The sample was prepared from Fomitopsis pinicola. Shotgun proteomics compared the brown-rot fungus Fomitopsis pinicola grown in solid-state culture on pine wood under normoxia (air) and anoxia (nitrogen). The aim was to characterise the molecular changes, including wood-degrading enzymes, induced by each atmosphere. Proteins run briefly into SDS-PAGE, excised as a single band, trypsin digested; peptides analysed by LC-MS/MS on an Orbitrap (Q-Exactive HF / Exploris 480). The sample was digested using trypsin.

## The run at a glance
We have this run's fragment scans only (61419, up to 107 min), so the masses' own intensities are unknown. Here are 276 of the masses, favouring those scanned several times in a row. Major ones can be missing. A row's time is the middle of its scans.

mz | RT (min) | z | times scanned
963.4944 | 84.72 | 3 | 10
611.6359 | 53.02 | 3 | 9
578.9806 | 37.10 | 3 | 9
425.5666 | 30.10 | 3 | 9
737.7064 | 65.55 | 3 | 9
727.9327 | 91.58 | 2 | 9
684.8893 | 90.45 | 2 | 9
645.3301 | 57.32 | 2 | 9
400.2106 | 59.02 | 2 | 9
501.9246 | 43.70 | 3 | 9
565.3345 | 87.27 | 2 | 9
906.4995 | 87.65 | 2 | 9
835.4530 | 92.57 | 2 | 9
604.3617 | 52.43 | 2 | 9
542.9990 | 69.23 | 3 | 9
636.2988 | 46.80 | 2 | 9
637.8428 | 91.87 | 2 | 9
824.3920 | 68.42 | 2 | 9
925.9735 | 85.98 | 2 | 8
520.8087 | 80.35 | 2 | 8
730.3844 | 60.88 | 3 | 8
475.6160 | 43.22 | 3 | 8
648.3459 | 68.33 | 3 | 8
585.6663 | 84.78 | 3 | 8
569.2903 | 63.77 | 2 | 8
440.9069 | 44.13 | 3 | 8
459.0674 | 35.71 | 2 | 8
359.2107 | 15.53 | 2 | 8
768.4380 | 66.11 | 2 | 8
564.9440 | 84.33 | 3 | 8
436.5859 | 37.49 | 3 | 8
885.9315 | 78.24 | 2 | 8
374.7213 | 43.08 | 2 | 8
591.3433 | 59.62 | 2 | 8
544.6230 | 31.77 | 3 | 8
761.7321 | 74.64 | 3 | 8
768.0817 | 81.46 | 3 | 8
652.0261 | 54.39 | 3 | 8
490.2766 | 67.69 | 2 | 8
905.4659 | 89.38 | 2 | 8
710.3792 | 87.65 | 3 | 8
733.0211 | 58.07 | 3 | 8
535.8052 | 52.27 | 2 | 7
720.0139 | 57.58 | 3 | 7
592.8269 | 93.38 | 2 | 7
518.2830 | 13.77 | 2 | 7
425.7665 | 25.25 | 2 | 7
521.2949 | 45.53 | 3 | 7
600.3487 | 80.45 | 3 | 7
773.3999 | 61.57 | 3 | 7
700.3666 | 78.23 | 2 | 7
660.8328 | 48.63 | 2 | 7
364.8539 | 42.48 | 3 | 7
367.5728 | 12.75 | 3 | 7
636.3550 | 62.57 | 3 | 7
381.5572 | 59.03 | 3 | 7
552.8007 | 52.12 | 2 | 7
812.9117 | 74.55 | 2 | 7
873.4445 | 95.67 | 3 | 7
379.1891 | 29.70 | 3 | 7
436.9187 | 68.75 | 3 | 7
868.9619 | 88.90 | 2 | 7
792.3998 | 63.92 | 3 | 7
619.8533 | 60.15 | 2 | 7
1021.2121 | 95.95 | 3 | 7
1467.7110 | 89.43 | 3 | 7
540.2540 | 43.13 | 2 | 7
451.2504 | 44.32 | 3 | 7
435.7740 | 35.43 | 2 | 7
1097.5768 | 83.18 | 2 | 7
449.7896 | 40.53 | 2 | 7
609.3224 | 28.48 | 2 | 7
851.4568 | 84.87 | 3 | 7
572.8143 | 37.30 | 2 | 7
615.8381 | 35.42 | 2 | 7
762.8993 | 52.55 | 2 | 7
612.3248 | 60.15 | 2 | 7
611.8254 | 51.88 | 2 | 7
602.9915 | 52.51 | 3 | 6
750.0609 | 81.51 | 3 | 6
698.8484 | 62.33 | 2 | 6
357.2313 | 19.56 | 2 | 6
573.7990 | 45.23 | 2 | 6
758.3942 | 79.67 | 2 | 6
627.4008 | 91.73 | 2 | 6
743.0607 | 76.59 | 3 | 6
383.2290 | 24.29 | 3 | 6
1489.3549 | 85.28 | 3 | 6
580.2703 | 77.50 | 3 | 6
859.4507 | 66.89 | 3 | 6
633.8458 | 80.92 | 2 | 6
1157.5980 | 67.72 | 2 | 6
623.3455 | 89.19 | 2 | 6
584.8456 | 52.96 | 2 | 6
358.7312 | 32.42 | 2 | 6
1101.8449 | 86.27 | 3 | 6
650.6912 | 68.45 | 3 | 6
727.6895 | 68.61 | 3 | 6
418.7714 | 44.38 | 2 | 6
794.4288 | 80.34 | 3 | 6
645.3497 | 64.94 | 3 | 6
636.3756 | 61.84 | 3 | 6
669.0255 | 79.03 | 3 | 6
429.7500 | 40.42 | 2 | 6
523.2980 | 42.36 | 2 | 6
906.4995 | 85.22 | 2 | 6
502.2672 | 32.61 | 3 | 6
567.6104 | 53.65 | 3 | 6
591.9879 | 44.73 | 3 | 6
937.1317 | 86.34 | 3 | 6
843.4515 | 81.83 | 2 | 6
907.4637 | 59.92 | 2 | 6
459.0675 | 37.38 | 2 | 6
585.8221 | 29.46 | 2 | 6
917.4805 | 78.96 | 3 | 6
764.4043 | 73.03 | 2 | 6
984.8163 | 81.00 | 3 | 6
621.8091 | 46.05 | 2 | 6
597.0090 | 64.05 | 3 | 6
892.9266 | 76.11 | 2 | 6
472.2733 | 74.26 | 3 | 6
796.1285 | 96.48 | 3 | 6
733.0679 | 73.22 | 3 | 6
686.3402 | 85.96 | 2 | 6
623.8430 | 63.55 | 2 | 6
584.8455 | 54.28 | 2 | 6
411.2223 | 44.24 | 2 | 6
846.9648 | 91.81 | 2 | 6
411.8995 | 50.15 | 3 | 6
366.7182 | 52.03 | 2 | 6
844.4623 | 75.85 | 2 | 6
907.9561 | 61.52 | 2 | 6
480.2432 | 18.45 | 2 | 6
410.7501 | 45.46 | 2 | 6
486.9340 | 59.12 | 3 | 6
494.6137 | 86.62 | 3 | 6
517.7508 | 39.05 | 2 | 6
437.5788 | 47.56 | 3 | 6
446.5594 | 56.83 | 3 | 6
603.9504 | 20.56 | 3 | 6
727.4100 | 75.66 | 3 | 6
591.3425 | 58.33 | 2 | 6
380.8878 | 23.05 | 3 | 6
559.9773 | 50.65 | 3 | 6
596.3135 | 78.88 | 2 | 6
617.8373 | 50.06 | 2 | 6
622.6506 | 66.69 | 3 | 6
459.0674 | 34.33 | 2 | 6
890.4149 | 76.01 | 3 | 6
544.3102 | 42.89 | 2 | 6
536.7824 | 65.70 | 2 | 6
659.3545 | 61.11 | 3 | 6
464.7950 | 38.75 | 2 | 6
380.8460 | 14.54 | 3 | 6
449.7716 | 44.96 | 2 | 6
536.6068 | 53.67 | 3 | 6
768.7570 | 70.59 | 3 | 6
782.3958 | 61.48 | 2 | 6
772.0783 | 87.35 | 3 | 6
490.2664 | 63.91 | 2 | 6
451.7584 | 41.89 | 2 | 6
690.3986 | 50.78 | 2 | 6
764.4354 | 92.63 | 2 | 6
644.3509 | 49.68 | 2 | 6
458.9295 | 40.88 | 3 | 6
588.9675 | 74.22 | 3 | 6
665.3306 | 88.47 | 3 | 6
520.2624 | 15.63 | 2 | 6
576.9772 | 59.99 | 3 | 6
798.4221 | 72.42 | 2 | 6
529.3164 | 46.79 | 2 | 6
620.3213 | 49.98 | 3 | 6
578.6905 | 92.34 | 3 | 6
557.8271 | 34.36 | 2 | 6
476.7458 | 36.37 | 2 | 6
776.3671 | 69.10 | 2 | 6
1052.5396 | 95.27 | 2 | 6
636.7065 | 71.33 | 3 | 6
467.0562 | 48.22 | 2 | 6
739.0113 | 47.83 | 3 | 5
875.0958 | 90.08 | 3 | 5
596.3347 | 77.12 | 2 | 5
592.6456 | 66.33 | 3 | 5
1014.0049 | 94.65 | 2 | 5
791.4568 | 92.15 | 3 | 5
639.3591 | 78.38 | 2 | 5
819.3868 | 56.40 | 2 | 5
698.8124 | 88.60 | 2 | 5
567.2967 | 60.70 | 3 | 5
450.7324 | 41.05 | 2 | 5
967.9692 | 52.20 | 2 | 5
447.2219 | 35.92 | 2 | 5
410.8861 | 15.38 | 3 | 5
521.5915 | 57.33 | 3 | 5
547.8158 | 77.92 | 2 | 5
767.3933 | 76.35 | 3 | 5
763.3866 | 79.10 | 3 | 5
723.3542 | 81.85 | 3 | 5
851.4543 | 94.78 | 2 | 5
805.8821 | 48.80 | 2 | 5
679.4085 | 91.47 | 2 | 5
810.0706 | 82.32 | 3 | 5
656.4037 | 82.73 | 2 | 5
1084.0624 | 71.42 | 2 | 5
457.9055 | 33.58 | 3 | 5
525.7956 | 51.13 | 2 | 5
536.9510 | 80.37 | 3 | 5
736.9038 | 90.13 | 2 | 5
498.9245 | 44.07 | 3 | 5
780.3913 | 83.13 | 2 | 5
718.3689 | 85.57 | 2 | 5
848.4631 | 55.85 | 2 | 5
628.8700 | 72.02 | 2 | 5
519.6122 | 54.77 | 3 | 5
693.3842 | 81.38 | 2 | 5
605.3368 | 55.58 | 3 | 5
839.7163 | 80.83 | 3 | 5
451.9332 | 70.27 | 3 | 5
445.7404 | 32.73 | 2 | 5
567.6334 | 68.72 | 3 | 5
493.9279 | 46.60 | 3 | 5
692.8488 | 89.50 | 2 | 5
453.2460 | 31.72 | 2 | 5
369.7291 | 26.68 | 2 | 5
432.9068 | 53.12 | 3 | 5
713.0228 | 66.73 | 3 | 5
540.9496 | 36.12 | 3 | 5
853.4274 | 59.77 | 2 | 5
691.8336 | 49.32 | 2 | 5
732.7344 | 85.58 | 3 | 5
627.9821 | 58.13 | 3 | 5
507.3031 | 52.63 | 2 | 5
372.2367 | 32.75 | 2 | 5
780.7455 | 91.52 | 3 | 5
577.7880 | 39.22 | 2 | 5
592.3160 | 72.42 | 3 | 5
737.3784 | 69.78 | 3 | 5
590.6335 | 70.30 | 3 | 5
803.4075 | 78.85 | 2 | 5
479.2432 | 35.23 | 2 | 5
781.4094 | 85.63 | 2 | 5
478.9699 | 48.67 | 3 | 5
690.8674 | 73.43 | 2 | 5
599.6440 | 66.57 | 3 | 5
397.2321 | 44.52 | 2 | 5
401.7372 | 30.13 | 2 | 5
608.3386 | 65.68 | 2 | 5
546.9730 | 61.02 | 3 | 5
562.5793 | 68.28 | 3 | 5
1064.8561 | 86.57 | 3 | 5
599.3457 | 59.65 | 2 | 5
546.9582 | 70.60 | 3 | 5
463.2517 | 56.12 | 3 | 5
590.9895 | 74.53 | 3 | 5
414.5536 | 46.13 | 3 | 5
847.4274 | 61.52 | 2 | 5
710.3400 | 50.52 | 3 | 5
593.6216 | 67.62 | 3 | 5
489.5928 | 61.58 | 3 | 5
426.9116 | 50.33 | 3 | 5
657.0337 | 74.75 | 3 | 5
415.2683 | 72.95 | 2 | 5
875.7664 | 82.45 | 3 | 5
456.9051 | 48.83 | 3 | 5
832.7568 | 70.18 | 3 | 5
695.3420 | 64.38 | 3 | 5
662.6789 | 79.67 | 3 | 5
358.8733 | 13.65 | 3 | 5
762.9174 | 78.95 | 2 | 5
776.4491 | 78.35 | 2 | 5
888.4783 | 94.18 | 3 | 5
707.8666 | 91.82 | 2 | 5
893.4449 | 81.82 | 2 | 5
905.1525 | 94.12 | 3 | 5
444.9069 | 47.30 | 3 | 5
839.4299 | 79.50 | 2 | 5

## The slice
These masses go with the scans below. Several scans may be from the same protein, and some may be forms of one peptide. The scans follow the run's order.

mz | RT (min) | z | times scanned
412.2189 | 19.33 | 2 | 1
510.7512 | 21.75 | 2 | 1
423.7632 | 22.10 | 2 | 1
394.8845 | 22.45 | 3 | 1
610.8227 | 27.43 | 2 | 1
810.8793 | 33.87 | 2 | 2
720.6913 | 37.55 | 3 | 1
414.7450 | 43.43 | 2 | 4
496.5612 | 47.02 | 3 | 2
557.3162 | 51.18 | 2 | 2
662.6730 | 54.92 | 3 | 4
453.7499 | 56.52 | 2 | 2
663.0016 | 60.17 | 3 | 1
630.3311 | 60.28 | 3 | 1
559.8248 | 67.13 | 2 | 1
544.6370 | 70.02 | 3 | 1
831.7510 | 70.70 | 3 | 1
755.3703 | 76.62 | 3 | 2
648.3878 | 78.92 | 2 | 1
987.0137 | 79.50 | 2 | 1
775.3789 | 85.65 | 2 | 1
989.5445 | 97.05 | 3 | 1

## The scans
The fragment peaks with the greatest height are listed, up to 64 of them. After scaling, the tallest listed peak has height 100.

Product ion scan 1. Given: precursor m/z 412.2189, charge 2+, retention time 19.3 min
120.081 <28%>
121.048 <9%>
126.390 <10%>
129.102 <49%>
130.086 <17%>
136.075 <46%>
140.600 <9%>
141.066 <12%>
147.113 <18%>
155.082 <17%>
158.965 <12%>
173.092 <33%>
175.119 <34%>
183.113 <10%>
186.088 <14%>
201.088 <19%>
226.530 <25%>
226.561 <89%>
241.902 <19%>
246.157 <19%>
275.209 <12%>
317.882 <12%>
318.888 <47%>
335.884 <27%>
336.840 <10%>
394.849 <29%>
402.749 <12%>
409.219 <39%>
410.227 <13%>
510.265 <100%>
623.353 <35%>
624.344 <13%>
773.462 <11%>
ID: EAITYAR
Estimated probability: 0.98
Other contenders: none
Assigned peaks:
* 510.27 = y4+
* 136.08 = imm. Y
* 409.22 = y3+
* 623.35 = y5+
* 175.12 = y1+
* 173.09 = a2+
* 201.09 = b2+
* 246.16 = y2+

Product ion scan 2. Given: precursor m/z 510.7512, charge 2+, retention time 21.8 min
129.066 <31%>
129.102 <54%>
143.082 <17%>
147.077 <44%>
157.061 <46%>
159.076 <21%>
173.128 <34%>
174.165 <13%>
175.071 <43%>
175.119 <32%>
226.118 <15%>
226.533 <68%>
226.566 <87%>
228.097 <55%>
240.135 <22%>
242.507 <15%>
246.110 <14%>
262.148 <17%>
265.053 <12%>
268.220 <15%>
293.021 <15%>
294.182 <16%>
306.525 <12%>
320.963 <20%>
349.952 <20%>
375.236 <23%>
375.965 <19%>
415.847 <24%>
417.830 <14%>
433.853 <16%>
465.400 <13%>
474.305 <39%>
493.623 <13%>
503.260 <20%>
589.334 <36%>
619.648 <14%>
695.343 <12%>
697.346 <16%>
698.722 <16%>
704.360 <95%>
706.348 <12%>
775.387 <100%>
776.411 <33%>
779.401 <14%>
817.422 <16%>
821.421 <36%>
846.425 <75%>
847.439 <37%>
ID: SSAADDVISR
Estimated probability: 0.99
Other contenders: none
Assigned peaks:
* 775.39 = y7+
* 704.36 = y6+
* 846.43 = y8+
* 228.10 = b3-H2O+
* 157.06 = b2-H2O+
* 147.08 = a2+
* 175.07 = b2+
* 474.31 = y4+
* 589.33 = y5+
* 175.12 = y1+
* 375.24 = y3+
* 159.08 = int SA
* 143.08 = int AA
* 262.15 = y2+
* 246.11 = b3+

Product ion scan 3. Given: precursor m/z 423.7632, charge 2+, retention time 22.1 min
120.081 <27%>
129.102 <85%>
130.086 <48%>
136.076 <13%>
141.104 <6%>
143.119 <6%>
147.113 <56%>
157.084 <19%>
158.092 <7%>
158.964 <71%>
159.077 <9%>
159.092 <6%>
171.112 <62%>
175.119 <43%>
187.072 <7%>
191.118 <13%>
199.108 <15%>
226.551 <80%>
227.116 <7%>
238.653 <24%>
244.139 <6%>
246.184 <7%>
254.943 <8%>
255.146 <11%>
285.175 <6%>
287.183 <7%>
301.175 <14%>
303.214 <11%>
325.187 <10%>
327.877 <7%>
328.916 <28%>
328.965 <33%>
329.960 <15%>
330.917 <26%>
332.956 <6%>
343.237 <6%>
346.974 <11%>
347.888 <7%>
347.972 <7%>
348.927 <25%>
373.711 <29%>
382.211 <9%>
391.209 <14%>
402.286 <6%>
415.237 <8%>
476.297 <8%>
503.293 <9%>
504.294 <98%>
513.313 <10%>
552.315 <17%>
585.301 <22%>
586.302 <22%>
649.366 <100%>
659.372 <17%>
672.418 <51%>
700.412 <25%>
ID: SRFLPVK
Estimated probability: 0.65
Other contenders: none
Assigned peaks:
* 504.29 = b4+
* 129.10 = y1-H2O+
* 147.11 = y1+
* 672.42 = a6+
* 130.09 = y1-NH3+
* 120.08 = imm. F
* 700.41 = b6+
* 301.18 = b5++
* 391.21 = b3+
* 476.30 = a4+
* 227.12 = b2-NH3+
* 246.18 = y2+
* 343.24 = y3+
* 244.14 = b2+

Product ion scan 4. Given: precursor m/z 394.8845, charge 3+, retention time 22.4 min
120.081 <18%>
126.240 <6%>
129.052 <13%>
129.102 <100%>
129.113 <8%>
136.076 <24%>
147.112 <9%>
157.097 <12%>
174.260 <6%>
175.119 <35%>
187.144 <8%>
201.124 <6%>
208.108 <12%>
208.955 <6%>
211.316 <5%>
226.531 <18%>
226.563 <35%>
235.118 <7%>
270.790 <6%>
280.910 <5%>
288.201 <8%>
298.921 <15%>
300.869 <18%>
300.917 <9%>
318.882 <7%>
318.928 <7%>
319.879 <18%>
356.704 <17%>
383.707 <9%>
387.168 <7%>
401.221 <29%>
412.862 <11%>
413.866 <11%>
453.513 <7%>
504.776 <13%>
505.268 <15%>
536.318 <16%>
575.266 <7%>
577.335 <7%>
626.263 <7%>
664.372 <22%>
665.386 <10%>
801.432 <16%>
ID: GVQPHQTFLR
Estimated probability: 0.99
Other contenders: none
Assigned peaks:
* 129.10 = a2+
* 175.12 = y1+
* 401.22 = y6++
* 664.37 = y5+
* 120.08 = imm. F
* 801.43 = y6+
* 536.32 = y4+
* 505.27 = y8-NH3++
* 157.10 = b2+
* 288.20 = y2+
* 129.11 = imm. R
* 235.12 = int PH

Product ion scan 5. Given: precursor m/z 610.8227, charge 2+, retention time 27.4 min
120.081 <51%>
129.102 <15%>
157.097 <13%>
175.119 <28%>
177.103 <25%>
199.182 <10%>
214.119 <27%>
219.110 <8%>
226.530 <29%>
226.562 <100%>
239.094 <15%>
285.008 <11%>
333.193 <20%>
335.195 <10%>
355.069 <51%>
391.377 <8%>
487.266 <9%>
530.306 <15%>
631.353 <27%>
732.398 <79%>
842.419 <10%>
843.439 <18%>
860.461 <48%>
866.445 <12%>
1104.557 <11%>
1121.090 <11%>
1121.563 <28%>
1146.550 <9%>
ID: VGGFQTTNAAVR
Estimated probability: 0.99
Other contenders: none
Assigned peaks:
* 732.40 = y7+
* 120.08 = imm. F
* 860.46 = y8+
* 175.12 = y1+
* 1121.56 = y11+
* 631.35 = y6+
* 214.12 = b3+
* 843.44 = y8-NH3+
* 129.10 = a2+
* 530.31 = y5+
* 157.10 = b2+

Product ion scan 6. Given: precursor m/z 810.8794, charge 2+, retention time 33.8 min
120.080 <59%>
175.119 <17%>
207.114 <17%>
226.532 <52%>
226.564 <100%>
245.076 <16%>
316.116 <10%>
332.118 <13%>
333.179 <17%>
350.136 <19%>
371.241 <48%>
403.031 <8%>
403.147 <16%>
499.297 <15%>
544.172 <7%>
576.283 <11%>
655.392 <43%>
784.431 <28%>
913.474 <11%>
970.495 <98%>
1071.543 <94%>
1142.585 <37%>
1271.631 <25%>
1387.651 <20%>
ID: FSDEATGEEGVQPVR
Estimated probability: 0.99
Other contenders: none
Assigned peaks:
* 970.50 = y9+
* 1071.54 = y10+
* 120.08 = imm. F
* 371.24 = y3+
* 655.39 = y6+
* 1142.59 = y11+
* 784.43 = y7+
* 1271.63 = y12+
* 350.14 = b3+
* 175.12 = y1+
* 207.11 = a2+
* 403.15 = int SDEA
* 245.08 = int DE
* 499.30 = y4+
* 913.47 = y8+
* 316.12 = int DEA

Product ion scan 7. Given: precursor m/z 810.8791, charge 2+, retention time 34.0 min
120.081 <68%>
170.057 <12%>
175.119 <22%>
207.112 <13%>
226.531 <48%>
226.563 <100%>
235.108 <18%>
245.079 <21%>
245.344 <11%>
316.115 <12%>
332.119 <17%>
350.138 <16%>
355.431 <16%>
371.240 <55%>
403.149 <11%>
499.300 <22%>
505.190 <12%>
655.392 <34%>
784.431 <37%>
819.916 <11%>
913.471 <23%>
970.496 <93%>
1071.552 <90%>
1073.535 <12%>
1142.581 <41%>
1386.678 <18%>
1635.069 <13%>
Same precursor as scan 6 and at about the same time. The peaks in common include that scan's y3+, y4+, y6+, y7+, y8+, y9+, y10+ and y11+.
ID: FSDEATGEEGVQPVR
Estimated probability: 0.99
Other contenders: none
Assigned peaks:
* 970.50 = y9+
* 1071.55 = y10+
* 120.08 = imm. F
* 371.24 = y3+
* 1142.58 = y11+
* 784.43 = y7+
* 655.39 = y6+
* 913.47 = y8+
* 499.30 = y4+
* 175.12 = y1+
* 245.08 = int DE
* 235.11 = b2+
* 332.12 = b3-H2O+
* 350.14 = b3+
* 207.11 = a2+
* 316.12 = int DEA
* 403.15 = int SDEA

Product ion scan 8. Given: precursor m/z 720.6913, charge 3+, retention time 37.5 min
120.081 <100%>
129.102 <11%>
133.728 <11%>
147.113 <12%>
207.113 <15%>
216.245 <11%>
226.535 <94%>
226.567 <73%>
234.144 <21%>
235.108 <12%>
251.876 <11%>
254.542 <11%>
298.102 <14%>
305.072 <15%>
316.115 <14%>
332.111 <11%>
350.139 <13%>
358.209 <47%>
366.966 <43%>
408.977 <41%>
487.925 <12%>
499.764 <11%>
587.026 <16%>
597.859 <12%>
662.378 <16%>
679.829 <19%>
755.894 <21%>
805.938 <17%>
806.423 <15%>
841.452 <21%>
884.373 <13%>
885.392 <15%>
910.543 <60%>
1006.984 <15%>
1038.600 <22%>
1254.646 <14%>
Compared with scan 6, this peptide measures about 539.31 Da heavier. The peaks in common include scan 6's b3+. Shifted by that mass: that scan's y3+ to 910.54 (y9+ here), y4+ to 1038.60 (y10+ here).
ID: FSDEATGEEGVQPVRVTPGGK
Estimated probability: 0.99
Other contenders: none
Assigned peaks:
* 120.08 = imm. F
* 910.54 = y9+
* 358.21 = y4+
* 1038.60 = y10+
* 841.45 = y17++
* 805.94 = y16++
* 662.38 = y13++
* 1006.98 = y20++
* 207.11 = a2+
* 316.12 = int DEA
* 298.10 = int DEA-H2O
* 350.14 = b3+
* 597.86 = y12++
* 235.11 = b2+
* 147.11 = y1+
* 332.11 = int SDE
* 129.10 = y1-H2O+

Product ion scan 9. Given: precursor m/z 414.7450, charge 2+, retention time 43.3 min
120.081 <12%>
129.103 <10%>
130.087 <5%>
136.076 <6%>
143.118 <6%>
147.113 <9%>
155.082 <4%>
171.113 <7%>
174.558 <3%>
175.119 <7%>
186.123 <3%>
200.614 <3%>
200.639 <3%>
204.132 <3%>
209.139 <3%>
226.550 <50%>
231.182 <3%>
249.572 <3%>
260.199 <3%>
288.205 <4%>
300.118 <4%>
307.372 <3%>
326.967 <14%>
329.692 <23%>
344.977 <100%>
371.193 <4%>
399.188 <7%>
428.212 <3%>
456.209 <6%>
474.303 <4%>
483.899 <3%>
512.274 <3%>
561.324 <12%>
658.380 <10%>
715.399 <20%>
ID: LGPSDVLK
Estimated probability: 0.99
Other contenders: none
Assigned peaks:
* 329.69 = y6++
* 715.40 = y7+
* 561.32 = y5+
* 658.38 = y6+
* 129.10 = y1-H2O+
* 147.11 = y1+
* 399.19 = int PSDV
* 171.11 = b2+
* 143.12 = a2+
* 130.09 = y1-NH3+
* 300.12 = int PSD
* 512.27 = int PSDVL
* 260.20 = y2+

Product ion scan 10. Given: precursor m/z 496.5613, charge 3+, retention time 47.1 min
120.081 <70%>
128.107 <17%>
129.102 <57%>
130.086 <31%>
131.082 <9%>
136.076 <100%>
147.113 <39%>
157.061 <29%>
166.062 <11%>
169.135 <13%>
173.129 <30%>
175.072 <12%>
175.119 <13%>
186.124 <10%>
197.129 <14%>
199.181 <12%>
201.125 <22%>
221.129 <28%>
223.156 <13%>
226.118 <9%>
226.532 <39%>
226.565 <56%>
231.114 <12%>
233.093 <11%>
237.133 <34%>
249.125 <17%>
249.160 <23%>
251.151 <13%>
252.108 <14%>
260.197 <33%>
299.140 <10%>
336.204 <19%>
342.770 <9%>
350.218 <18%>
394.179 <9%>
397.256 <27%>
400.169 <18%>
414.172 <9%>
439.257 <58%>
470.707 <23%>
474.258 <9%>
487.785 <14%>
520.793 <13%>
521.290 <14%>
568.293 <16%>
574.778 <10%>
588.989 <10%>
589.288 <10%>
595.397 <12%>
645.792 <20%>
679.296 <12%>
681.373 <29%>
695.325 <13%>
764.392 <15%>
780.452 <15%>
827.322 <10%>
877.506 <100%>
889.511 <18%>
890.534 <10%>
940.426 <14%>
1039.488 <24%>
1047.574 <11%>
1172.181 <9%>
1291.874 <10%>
ID: not identified

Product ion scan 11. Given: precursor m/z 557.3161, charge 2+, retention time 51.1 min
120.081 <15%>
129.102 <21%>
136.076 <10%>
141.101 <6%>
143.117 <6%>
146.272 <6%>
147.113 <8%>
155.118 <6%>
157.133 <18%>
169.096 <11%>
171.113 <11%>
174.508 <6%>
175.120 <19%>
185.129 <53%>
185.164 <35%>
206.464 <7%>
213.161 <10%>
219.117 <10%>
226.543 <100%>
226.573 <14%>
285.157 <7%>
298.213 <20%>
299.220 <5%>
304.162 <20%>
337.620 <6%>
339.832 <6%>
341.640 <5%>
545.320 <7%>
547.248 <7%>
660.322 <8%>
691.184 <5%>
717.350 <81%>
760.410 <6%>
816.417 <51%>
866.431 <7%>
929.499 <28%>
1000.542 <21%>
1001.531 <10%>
ID: IAIVGLQDER
Estimated probability: 0.99
Other contenders: none
Assigned peaks:
* 717.35 = y6+
* 185.13 = b2+
* 816.42 = y7+
* 185.16 = int IV-CO
* 929.50 = y8+
* 1000.54 = y9+
* 304.16 = y2+
* 298.21 = b3+
* 175.12 = y1+
* 157.13 = a2+
* 171.11 = int GL
* 213.16 = int IV
* 660.32 = y5+
* 547.25 = y4+
* 143.12 = int GL-CO

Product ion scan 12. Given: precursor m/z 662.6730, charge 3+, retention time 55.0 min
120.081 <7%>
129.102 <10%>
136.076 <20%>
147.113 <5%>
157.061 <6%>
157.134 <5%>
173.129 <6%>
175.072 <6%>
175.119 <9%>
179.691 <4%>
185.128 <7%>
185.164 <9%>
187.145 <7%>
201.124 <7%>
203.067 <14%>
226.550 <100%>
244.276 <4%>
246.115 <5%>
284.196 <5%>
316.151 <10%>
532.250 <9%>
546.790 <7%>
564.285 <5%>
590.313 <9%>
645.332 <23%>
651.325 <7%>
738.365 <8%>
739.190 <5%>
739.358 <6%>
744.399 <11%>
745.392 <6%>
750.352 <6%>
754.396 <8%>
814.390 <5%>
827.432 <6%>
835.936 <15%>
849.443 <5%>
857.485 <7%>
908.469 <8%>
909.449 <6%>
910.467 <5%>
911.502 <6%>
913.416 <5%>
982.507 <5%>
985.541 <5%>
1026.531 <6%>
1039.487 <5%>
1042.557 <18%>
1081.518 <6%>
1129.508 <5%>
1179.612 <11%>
ID: SDIYSLQHGQLVINENR
Estimated probability: 0.99
Other contenders: none
Assigned peaks:
* 645.33 = y5+
* 136.08 = imm. Y
* 1042.56 = y9+
* 835.94 = y14++
* 203.07 = b2+
* 744.40 = y6+
* 1179.61 = y10+
* 316.15 = b3+
* 532.25 = y4+
* 590.31 = y10++
* 175.12 = y1+
* 754.40 = y13++
* 201.12 = int SL
* 857.49 = y7+
* 827.43 = y14-NH3++
* 175.07 = a2+
* 745.39 = y13-H2O++
* 173.13 = int SL-CO
* 1129.51 = b10+
* 985.54 = y8+
* 849.44 = b15++

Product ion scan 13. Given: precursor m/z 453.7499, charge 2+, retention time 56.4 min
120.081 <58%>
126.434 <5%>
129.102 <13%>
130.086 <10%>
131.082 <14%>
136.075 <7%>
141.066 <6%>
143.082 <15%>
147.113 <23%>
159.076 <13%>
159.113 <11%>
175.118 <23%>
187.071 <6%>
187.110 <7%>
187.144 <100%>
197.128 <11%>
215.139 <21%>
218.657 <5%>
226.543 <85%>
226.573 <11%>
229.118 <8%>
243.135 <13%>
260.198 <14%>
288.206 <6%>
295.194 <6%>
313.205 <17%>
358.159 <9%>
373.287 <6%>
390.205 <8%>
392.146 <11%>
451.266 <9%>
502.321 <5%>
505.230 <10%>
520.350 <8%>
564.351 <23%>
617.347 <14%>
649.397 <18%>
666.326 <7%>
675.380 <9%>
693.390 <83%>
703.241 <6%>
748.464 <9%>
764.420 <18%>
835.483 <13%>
ID: AAFDELIK
Estimated probability: 0.99
Other contenders: none
Assigned peaks:
* 120.08 = imm. F
* 147.11 = y1+
* 764.42 = y6+
* 143.08 = b2+
* 617.35 = y5+
* 260.20 = y2+
* 129.10 = y1-H2O+
* 392.15 = int FDE
* 130.09 = y1-NH3+
* 505.23 = int FDEL
* 358.16 = int DEL
* 373.29 = y3+
* 502.32 = y4+

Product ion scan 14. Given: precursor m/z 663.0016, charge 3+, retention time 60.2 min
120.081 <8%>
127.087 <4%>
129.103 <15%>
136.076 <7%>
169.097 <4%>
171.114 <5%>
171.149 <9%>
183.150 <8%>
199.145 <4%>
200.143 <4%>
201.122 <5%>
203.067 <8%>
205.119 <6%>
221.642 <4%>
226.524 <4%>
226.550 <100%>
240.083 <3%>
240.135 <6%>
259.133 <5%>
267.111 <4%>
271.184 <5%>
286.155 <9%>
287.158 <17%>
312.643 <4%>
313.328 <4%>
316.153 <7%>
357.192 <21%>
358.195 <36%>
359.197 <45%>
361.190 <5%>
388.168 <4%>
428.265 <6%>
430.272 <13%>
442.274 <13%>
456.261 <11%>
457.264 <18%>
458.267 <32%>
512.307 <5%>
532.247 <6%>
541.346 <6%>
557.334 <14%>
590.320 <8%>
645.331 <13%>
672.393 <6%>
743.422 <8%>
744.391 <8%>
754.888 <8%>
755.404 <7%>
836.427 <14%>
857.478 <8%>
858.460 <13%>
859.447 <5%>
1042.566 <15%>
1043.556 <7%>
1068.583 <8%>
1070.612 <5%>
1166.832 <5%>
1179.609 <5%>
ID: SDIYSLEHGQLVLNENR
Estimated probability: 0.99
Other contenders: none
Assigned peaks:
* 1042.57 = y9+
* 836.43 = y14++
* 645.33 = y5+
* 203.07 = b2+
* 754.89 = y13++
* 590.32 = y10++
* 857.48 = y7+
* 744.39 = y6+
* 136.08 = imm. Y
* 316.15 = b3+
* 532.25 = y4+
* 1179.61 = y10+

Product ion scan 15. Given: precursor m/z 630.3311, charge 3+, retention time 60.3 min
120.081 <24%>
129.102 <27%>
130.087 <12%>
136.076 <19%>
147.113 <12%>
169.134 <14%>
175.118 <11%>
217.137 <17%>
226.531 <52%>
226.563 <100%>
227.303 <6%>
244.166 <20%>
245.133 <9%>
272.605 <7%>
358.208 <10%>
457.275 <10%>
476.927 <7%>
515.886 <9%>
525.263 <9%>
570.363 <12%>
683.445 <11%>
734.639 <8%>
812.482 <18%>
ID: IMEKGEM(+15.99)ELEIIVNPK
Estimated probability: 0.90
Other contenders: IM(+15.99)EKGEMELEIIVNPK (prob. 0.05)
The peaks do not settle the modification site.
Assigned peaks, taking the likeliest candidate:
* 129.10 = y1-H2O+
* 244.17 = y2+
* 812.48 = y7+
* 217.14 = a2+
* 130.09 = y1-NH3+
* 570.36 = y5+
* 147.11 = y1+
* 683.45 = y6+
* 358.21 = y3+
* 457.28 = y4+
* 245.13 = b2+

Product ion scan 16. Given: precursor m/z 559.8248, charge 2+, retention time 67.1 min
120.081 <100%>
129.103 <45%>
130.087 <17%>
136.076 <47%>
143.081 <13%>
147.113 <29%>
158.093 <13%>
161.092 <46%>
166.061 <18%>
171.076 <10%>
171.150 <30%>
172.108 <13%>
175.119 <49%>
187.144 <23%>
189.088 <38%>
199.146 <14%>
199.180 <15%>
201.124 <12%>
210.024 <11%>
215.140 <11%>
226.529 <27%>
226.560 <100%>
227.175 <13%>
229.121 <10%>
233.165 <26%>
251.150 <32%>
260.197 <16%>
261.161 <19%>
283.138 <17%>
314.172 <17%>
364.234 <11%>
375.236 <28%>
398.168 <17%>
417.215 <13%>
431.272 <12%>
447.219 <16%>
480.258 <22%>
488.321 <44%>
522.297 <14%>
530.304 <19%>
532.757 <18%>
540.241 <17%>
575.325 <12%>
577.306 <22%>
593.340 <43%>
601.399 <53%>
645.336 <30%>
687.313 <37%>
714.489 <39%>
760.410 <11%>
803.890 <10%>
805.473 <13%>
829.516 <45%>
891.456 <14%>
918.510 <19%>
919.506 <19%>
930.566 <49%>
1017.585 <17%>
ID: TSTDLLLSIR
Estimated probability: 0.99
Other contenders: none
Assigned peaks:
* 601.40 = y5+
* 175.12 = y1+
* 930.57 = y8+
* 161.09 = a2+
* 829.52 = y7+
* 488.32 = y4+
* 714.49 = y6+
* 189.09 = b2+
* 375.24 = y3+
* 1017.59 = y9+
* 158.09 = y1-NH3+
* 171.08 = b2-H2O+

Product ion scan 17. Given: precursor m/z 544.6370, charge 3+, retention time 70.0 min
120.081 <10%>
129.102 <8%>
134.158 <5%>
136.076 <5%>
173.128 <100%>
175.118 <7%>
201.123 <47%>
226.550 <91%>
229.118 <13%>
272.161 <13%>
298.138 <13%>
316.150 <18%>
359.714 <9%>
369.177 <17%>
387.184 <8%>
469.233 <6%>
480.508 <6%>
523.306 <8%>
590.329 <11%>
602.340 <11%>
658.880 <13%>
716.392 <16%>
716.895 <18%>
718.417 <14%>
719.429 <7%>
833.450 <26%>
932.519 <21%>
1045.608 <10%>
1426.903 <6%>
ID: SLDLSALVDKGSLGTR
Estimated probability: 0.99
Other contenders: none
Assigned peaks:
* 173.13 = a2+
* 201.12 = b2+
* 833.45 = y8+
* 932.52 = y9+
* 316.15 = b3+
* 716.90 = y14++ isotope
* 716.39 = y14++
* 718.42 = y7+
* 298.14 = b3-H2O+
* 229.12 = int LD
* 272.16 = int LSA
* 658.88 = y13++
* 602.34 = y12++
* 590.33 = y6+
* 1045.61 = y10+
* 359.71 = y7++
* 523.31 = y10++
* 175.12 = y1+

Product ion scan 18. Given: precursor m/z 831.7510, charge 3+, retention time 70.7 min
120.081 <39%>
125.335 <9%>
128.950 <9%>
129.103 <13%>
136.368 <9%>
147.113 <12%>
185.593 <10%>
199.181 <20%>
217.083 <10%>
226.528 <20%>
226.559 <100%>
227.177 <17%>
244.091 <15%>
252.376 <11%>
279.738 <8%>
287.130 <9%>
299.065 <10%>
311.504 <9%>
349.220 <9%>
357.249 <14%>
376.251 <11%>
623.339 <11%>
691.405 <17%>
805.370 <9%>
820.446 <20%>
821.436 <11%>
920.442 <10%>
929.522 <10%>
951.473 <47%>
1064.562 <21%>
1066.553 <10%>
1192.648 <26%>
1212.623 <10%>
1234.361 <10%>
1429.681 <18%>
ID: ILQHMIDSQSEFIMEVTDKTK
Estimated probability: 0.90
Other contenders: none
Assigned peaks:
* 951.47 = y8+
* 120.08 = imm. F
* 1064.56 = y9+
* 199.18 = a2+
* 820.45 = y7+
* 1429.68 = b12+
* 691.41 = y6+
* 227.18 = b2+
* 129.10 = y1-H2O+
* 147.11 = y1+
* 376.25 = y3+
* 623.34 = b5+
* 1066.55 = b9+
* 217.08 = int SE

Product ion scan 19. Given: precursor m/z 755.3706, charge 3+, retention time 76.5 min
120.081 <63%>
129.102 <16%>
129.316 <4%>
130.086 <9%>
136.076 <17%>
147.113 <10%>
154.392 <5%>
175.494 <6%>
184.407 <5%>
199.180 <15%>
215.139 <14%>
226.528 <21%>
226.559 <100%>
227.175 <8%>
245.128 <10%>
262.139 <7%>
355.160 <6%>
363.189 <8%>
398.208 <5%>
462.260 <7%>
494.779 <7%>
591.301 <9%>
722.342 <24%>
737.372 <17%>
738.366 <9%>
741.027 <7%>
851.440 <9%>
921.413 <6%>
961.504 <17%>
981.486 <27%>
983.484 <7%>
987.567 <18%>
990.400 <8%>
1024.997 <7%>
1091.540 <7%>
Compared with scan 18, the neutral mass is about 229.14 Da lighter. Recurring here: that scan's b2+ and y1+. Shifted by that mass: scan 18's y6+ to 462.26 (y4+ here), y7+ to 591.30 (y5+ here), y8+ to 722.34 (y6+ here).
ID: ILQHMIDSQSEFIMEVTDK
Estimated probability: 0.90
Other contenders: none
Assigned peaks:
* 120.08 = imm. F
* 722.34 = y6+
* 129.10 = y1-H2O+
* 199.18 = a2+
* 147.11 = y1+
* 130.09 = y1-NH3+
* 591.30 = y5+
* 851.44 = b7+
* 363.19 = y3+
* 227.18 = b2+
* 262.14 = y2+
* 462.26 = y4+

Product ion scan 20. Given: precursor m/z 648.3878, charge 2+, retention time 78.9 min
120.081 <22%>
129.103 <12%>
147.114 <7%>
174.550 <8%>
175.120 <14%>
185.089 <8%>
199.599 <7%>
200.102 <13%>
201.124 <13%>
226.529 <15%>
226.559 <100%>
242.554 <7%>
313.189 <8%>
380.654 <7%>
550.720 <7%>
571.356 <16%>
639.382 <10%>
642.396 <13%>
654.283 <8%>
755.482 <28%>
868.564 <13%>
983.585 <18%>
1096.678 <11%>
ID: QALDIIAPVLSR
Estimated probability: 0.99
Other contenders: none
Assigned peaks:
* 755.48 = y7+
* 983.59 = y9+
* 571.36 = y5+
* 175.12 = y1+
* 868.56 = y8+
* 642.40 = y6+
* 200.10 = b2+
* 1096.68 = y10+
* 639.38 = precursor-H2O++
* 313.19 = b3+

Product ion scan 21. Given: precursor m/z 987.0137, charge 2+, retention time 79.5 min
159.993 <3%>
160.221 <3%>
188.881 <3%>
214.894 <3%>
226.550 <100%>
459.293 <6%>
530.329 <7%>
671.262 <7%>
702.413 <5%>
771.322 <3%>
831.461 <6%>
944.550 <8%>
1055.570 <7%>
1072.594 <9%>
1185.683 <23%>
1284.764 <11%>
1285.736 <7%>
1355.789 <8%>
ID: TTDDGQAVIQLETAAGAAIK
Estimated probability: 0.90
Other contenders: none
Assigned peaks:
* 1185.68 = y12+
* 1284.76 = y13+
* 1072.59 = y11+
* 1355.79 = y14+
* 944.55 = y10+
* 530.33 = y6+
* 1055.57 = y11-NH3+
* 671.26 = b7-H2O+
* 459.29 = y5+
* 831.46 = y9+
* 702.41 = y8+
* 771.32 = b8-NH3+

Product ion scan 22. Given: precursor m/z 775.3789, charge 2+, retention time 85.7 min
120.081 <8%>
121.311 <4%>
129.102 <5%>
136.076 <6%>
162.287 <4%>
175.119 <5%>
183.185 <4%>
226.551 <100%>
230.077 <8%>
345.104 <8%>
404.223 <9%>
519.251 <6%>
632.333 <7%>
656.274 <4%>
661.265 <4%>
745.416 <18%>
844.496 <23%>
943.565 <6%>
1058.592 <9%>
ID: DNDFDVVLIDTAGR
Estimated probability: 0.99
Other contenders: none
Assigned peaks:
* 844.50 = y8+
* 745.42 = y7+
* 404.22 = y4+
* 1058.59 = y10+
* 230.08 = b2+
* 345.10 = b3+
* 120.08 = imm. F
* 632.33 = y6+
* 519.25 = y5+
* 943.57 = y9+
* 175.12 = y1+

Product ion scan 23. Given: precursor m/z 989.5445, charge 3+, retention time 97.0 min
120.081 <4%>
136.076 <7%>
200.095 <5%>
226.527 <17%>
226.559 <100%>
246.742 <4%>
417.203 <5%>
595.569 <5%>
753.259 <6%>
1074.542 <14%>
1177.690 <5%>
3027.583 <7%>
ID: LVAVNNPDKIIFVGEALVGNEAVDQLTK
Estimated probability: 0.60
Other contenders: none
Assigned peaks:
* 1074.54 = y10+
* 1177.69 = b11+
* 120.08 = imm. F

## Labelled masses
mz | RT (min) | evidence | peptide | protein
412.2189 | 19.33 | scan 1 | EAITYAR | SRP54-type proteins GTP-binding domain-containing protein (S8ELF9)
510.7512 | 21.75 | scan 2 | SSAADDVISR | SRP54-type proteins GTP-binding domain-containing protein (S8ELF9)
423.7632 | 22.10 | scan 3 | SRFLPVK (uncertain) | UTP--glucose-1-phosphate uridylyltransferase (S8EHB2), if the peptide is right
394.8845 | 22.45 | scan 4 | GVQPHQTFLR | Ribophorin II (S8FGL5)
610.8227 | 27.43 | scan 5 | VGGFQTTNAAVR | SRP54-type proteins GTP-binding domain-containing protein (S8ELF9)
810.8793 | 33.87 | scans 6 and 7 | FSDEATGEEGVQPVR | Ribophorin II (S8FGL5)
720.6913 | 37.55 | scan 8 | FSDEATGEEGVQPVRVTPGGK | Ribophorin II (S8FGL5)
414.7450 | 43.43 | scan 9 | LGPSDVLK | Ribophorin II (S8FGL5)
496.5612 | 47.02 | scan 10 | unassigned | -
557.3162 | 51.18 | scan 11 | IAIVGLQDER | WD40 repeat-like protein (S8EL72)
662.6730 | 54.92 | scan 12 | SDIYSLQHGQLVINENR | UTP--glucose-1-phosphate uridylyltransferase (S8EHB2)
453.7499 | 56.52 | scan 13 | AAFDELIK | Uncharacterized protein (S8FAD6)
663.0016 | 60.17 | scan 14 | SDIYSLEHGQLVLNENR | UTP--glucose-1-phosphate uridylyltransferase (S8EHB2) (or a close relative)
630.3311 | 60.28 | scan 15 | IMEKGEM(+15.99)ELEIIVNPK (site uncertain) | UTP--glucose-1-phosphate uridylyltransferase (S8EHB2)
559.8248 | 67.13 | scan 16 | TSTDLLLSIR | SRP54-type proteins GTP-binding domain-containing protein (S8ELF9)
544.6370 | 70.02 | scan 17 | SLDLSALVDKGSLGTR | SRP54-type proteins GTP-binding domain-containing protein (S8ELF9)
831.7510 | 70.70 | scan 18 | ILQHMIDSQSEFIMEVTDKTK | UTP--glucose-1-phosphate uridylyltransferase (S8EHB2)
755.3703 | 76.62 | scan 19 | ILQHMIDSQSEFIMEVTDK | UTP--glucose-1-phosphate uridylyltransferase (S8EHB2)
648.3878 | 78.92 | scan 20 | QALDIIAPVLSR | Non-specific serine/threonine protein kinase (S8EFI8)
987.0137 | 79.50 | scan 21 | TTDDGQAVIQLETAAGAAIK | UTP--glucose-1-phosphate uridylyltransferase (S8EHB2)
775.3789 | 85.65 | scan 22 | DNDFDVVLIDTAGR | SRP54-type proteins GTP-binding domain-containing protein (S8ELF9)
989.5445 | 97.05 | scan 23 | LVAVNNPDKIIFVGEALVGNEAVDQLTK (uncertain) | SRP54-type proteins GTP-binding domain-containing protein (S8ELF9), if the peptide is right

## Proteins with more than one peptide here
- Scans 1, 2, 5, 16, 17 and 22: 6 peptides of SRP54-type proteins GTP-binding domain-containing protein (FOMPIDRAFT_1154568, S8ELF9, Fomitopsis schrenkii). These scans cover residues 278-293, 309-318, 394-405, 420-429 and 530-550 of its 666 residues. Scan 23 may belong here too.
- Scans 4, 6, 7, 8 and 9: 4 peptides of Ribophorin II (FOMPIDRAFT_1030401, S8FGL5, Fomitopsis schrenkii). These scans cover residues 49-56 and 69-99 of its 270 residues.
- Scans 12, 14, 15, 18, 19 and 21: 6 peptides of UTP--glucose-1-phosphate uridylyltransferase (FOMPIDRAFT_1160135, S8EHB2, Fomitopsis schrenkii). These scans cover residues 263-283, 338-373 and 402-418 of its 504 residues. 1 of the peptides could also come from a close relative. Scan 3 may belong here too.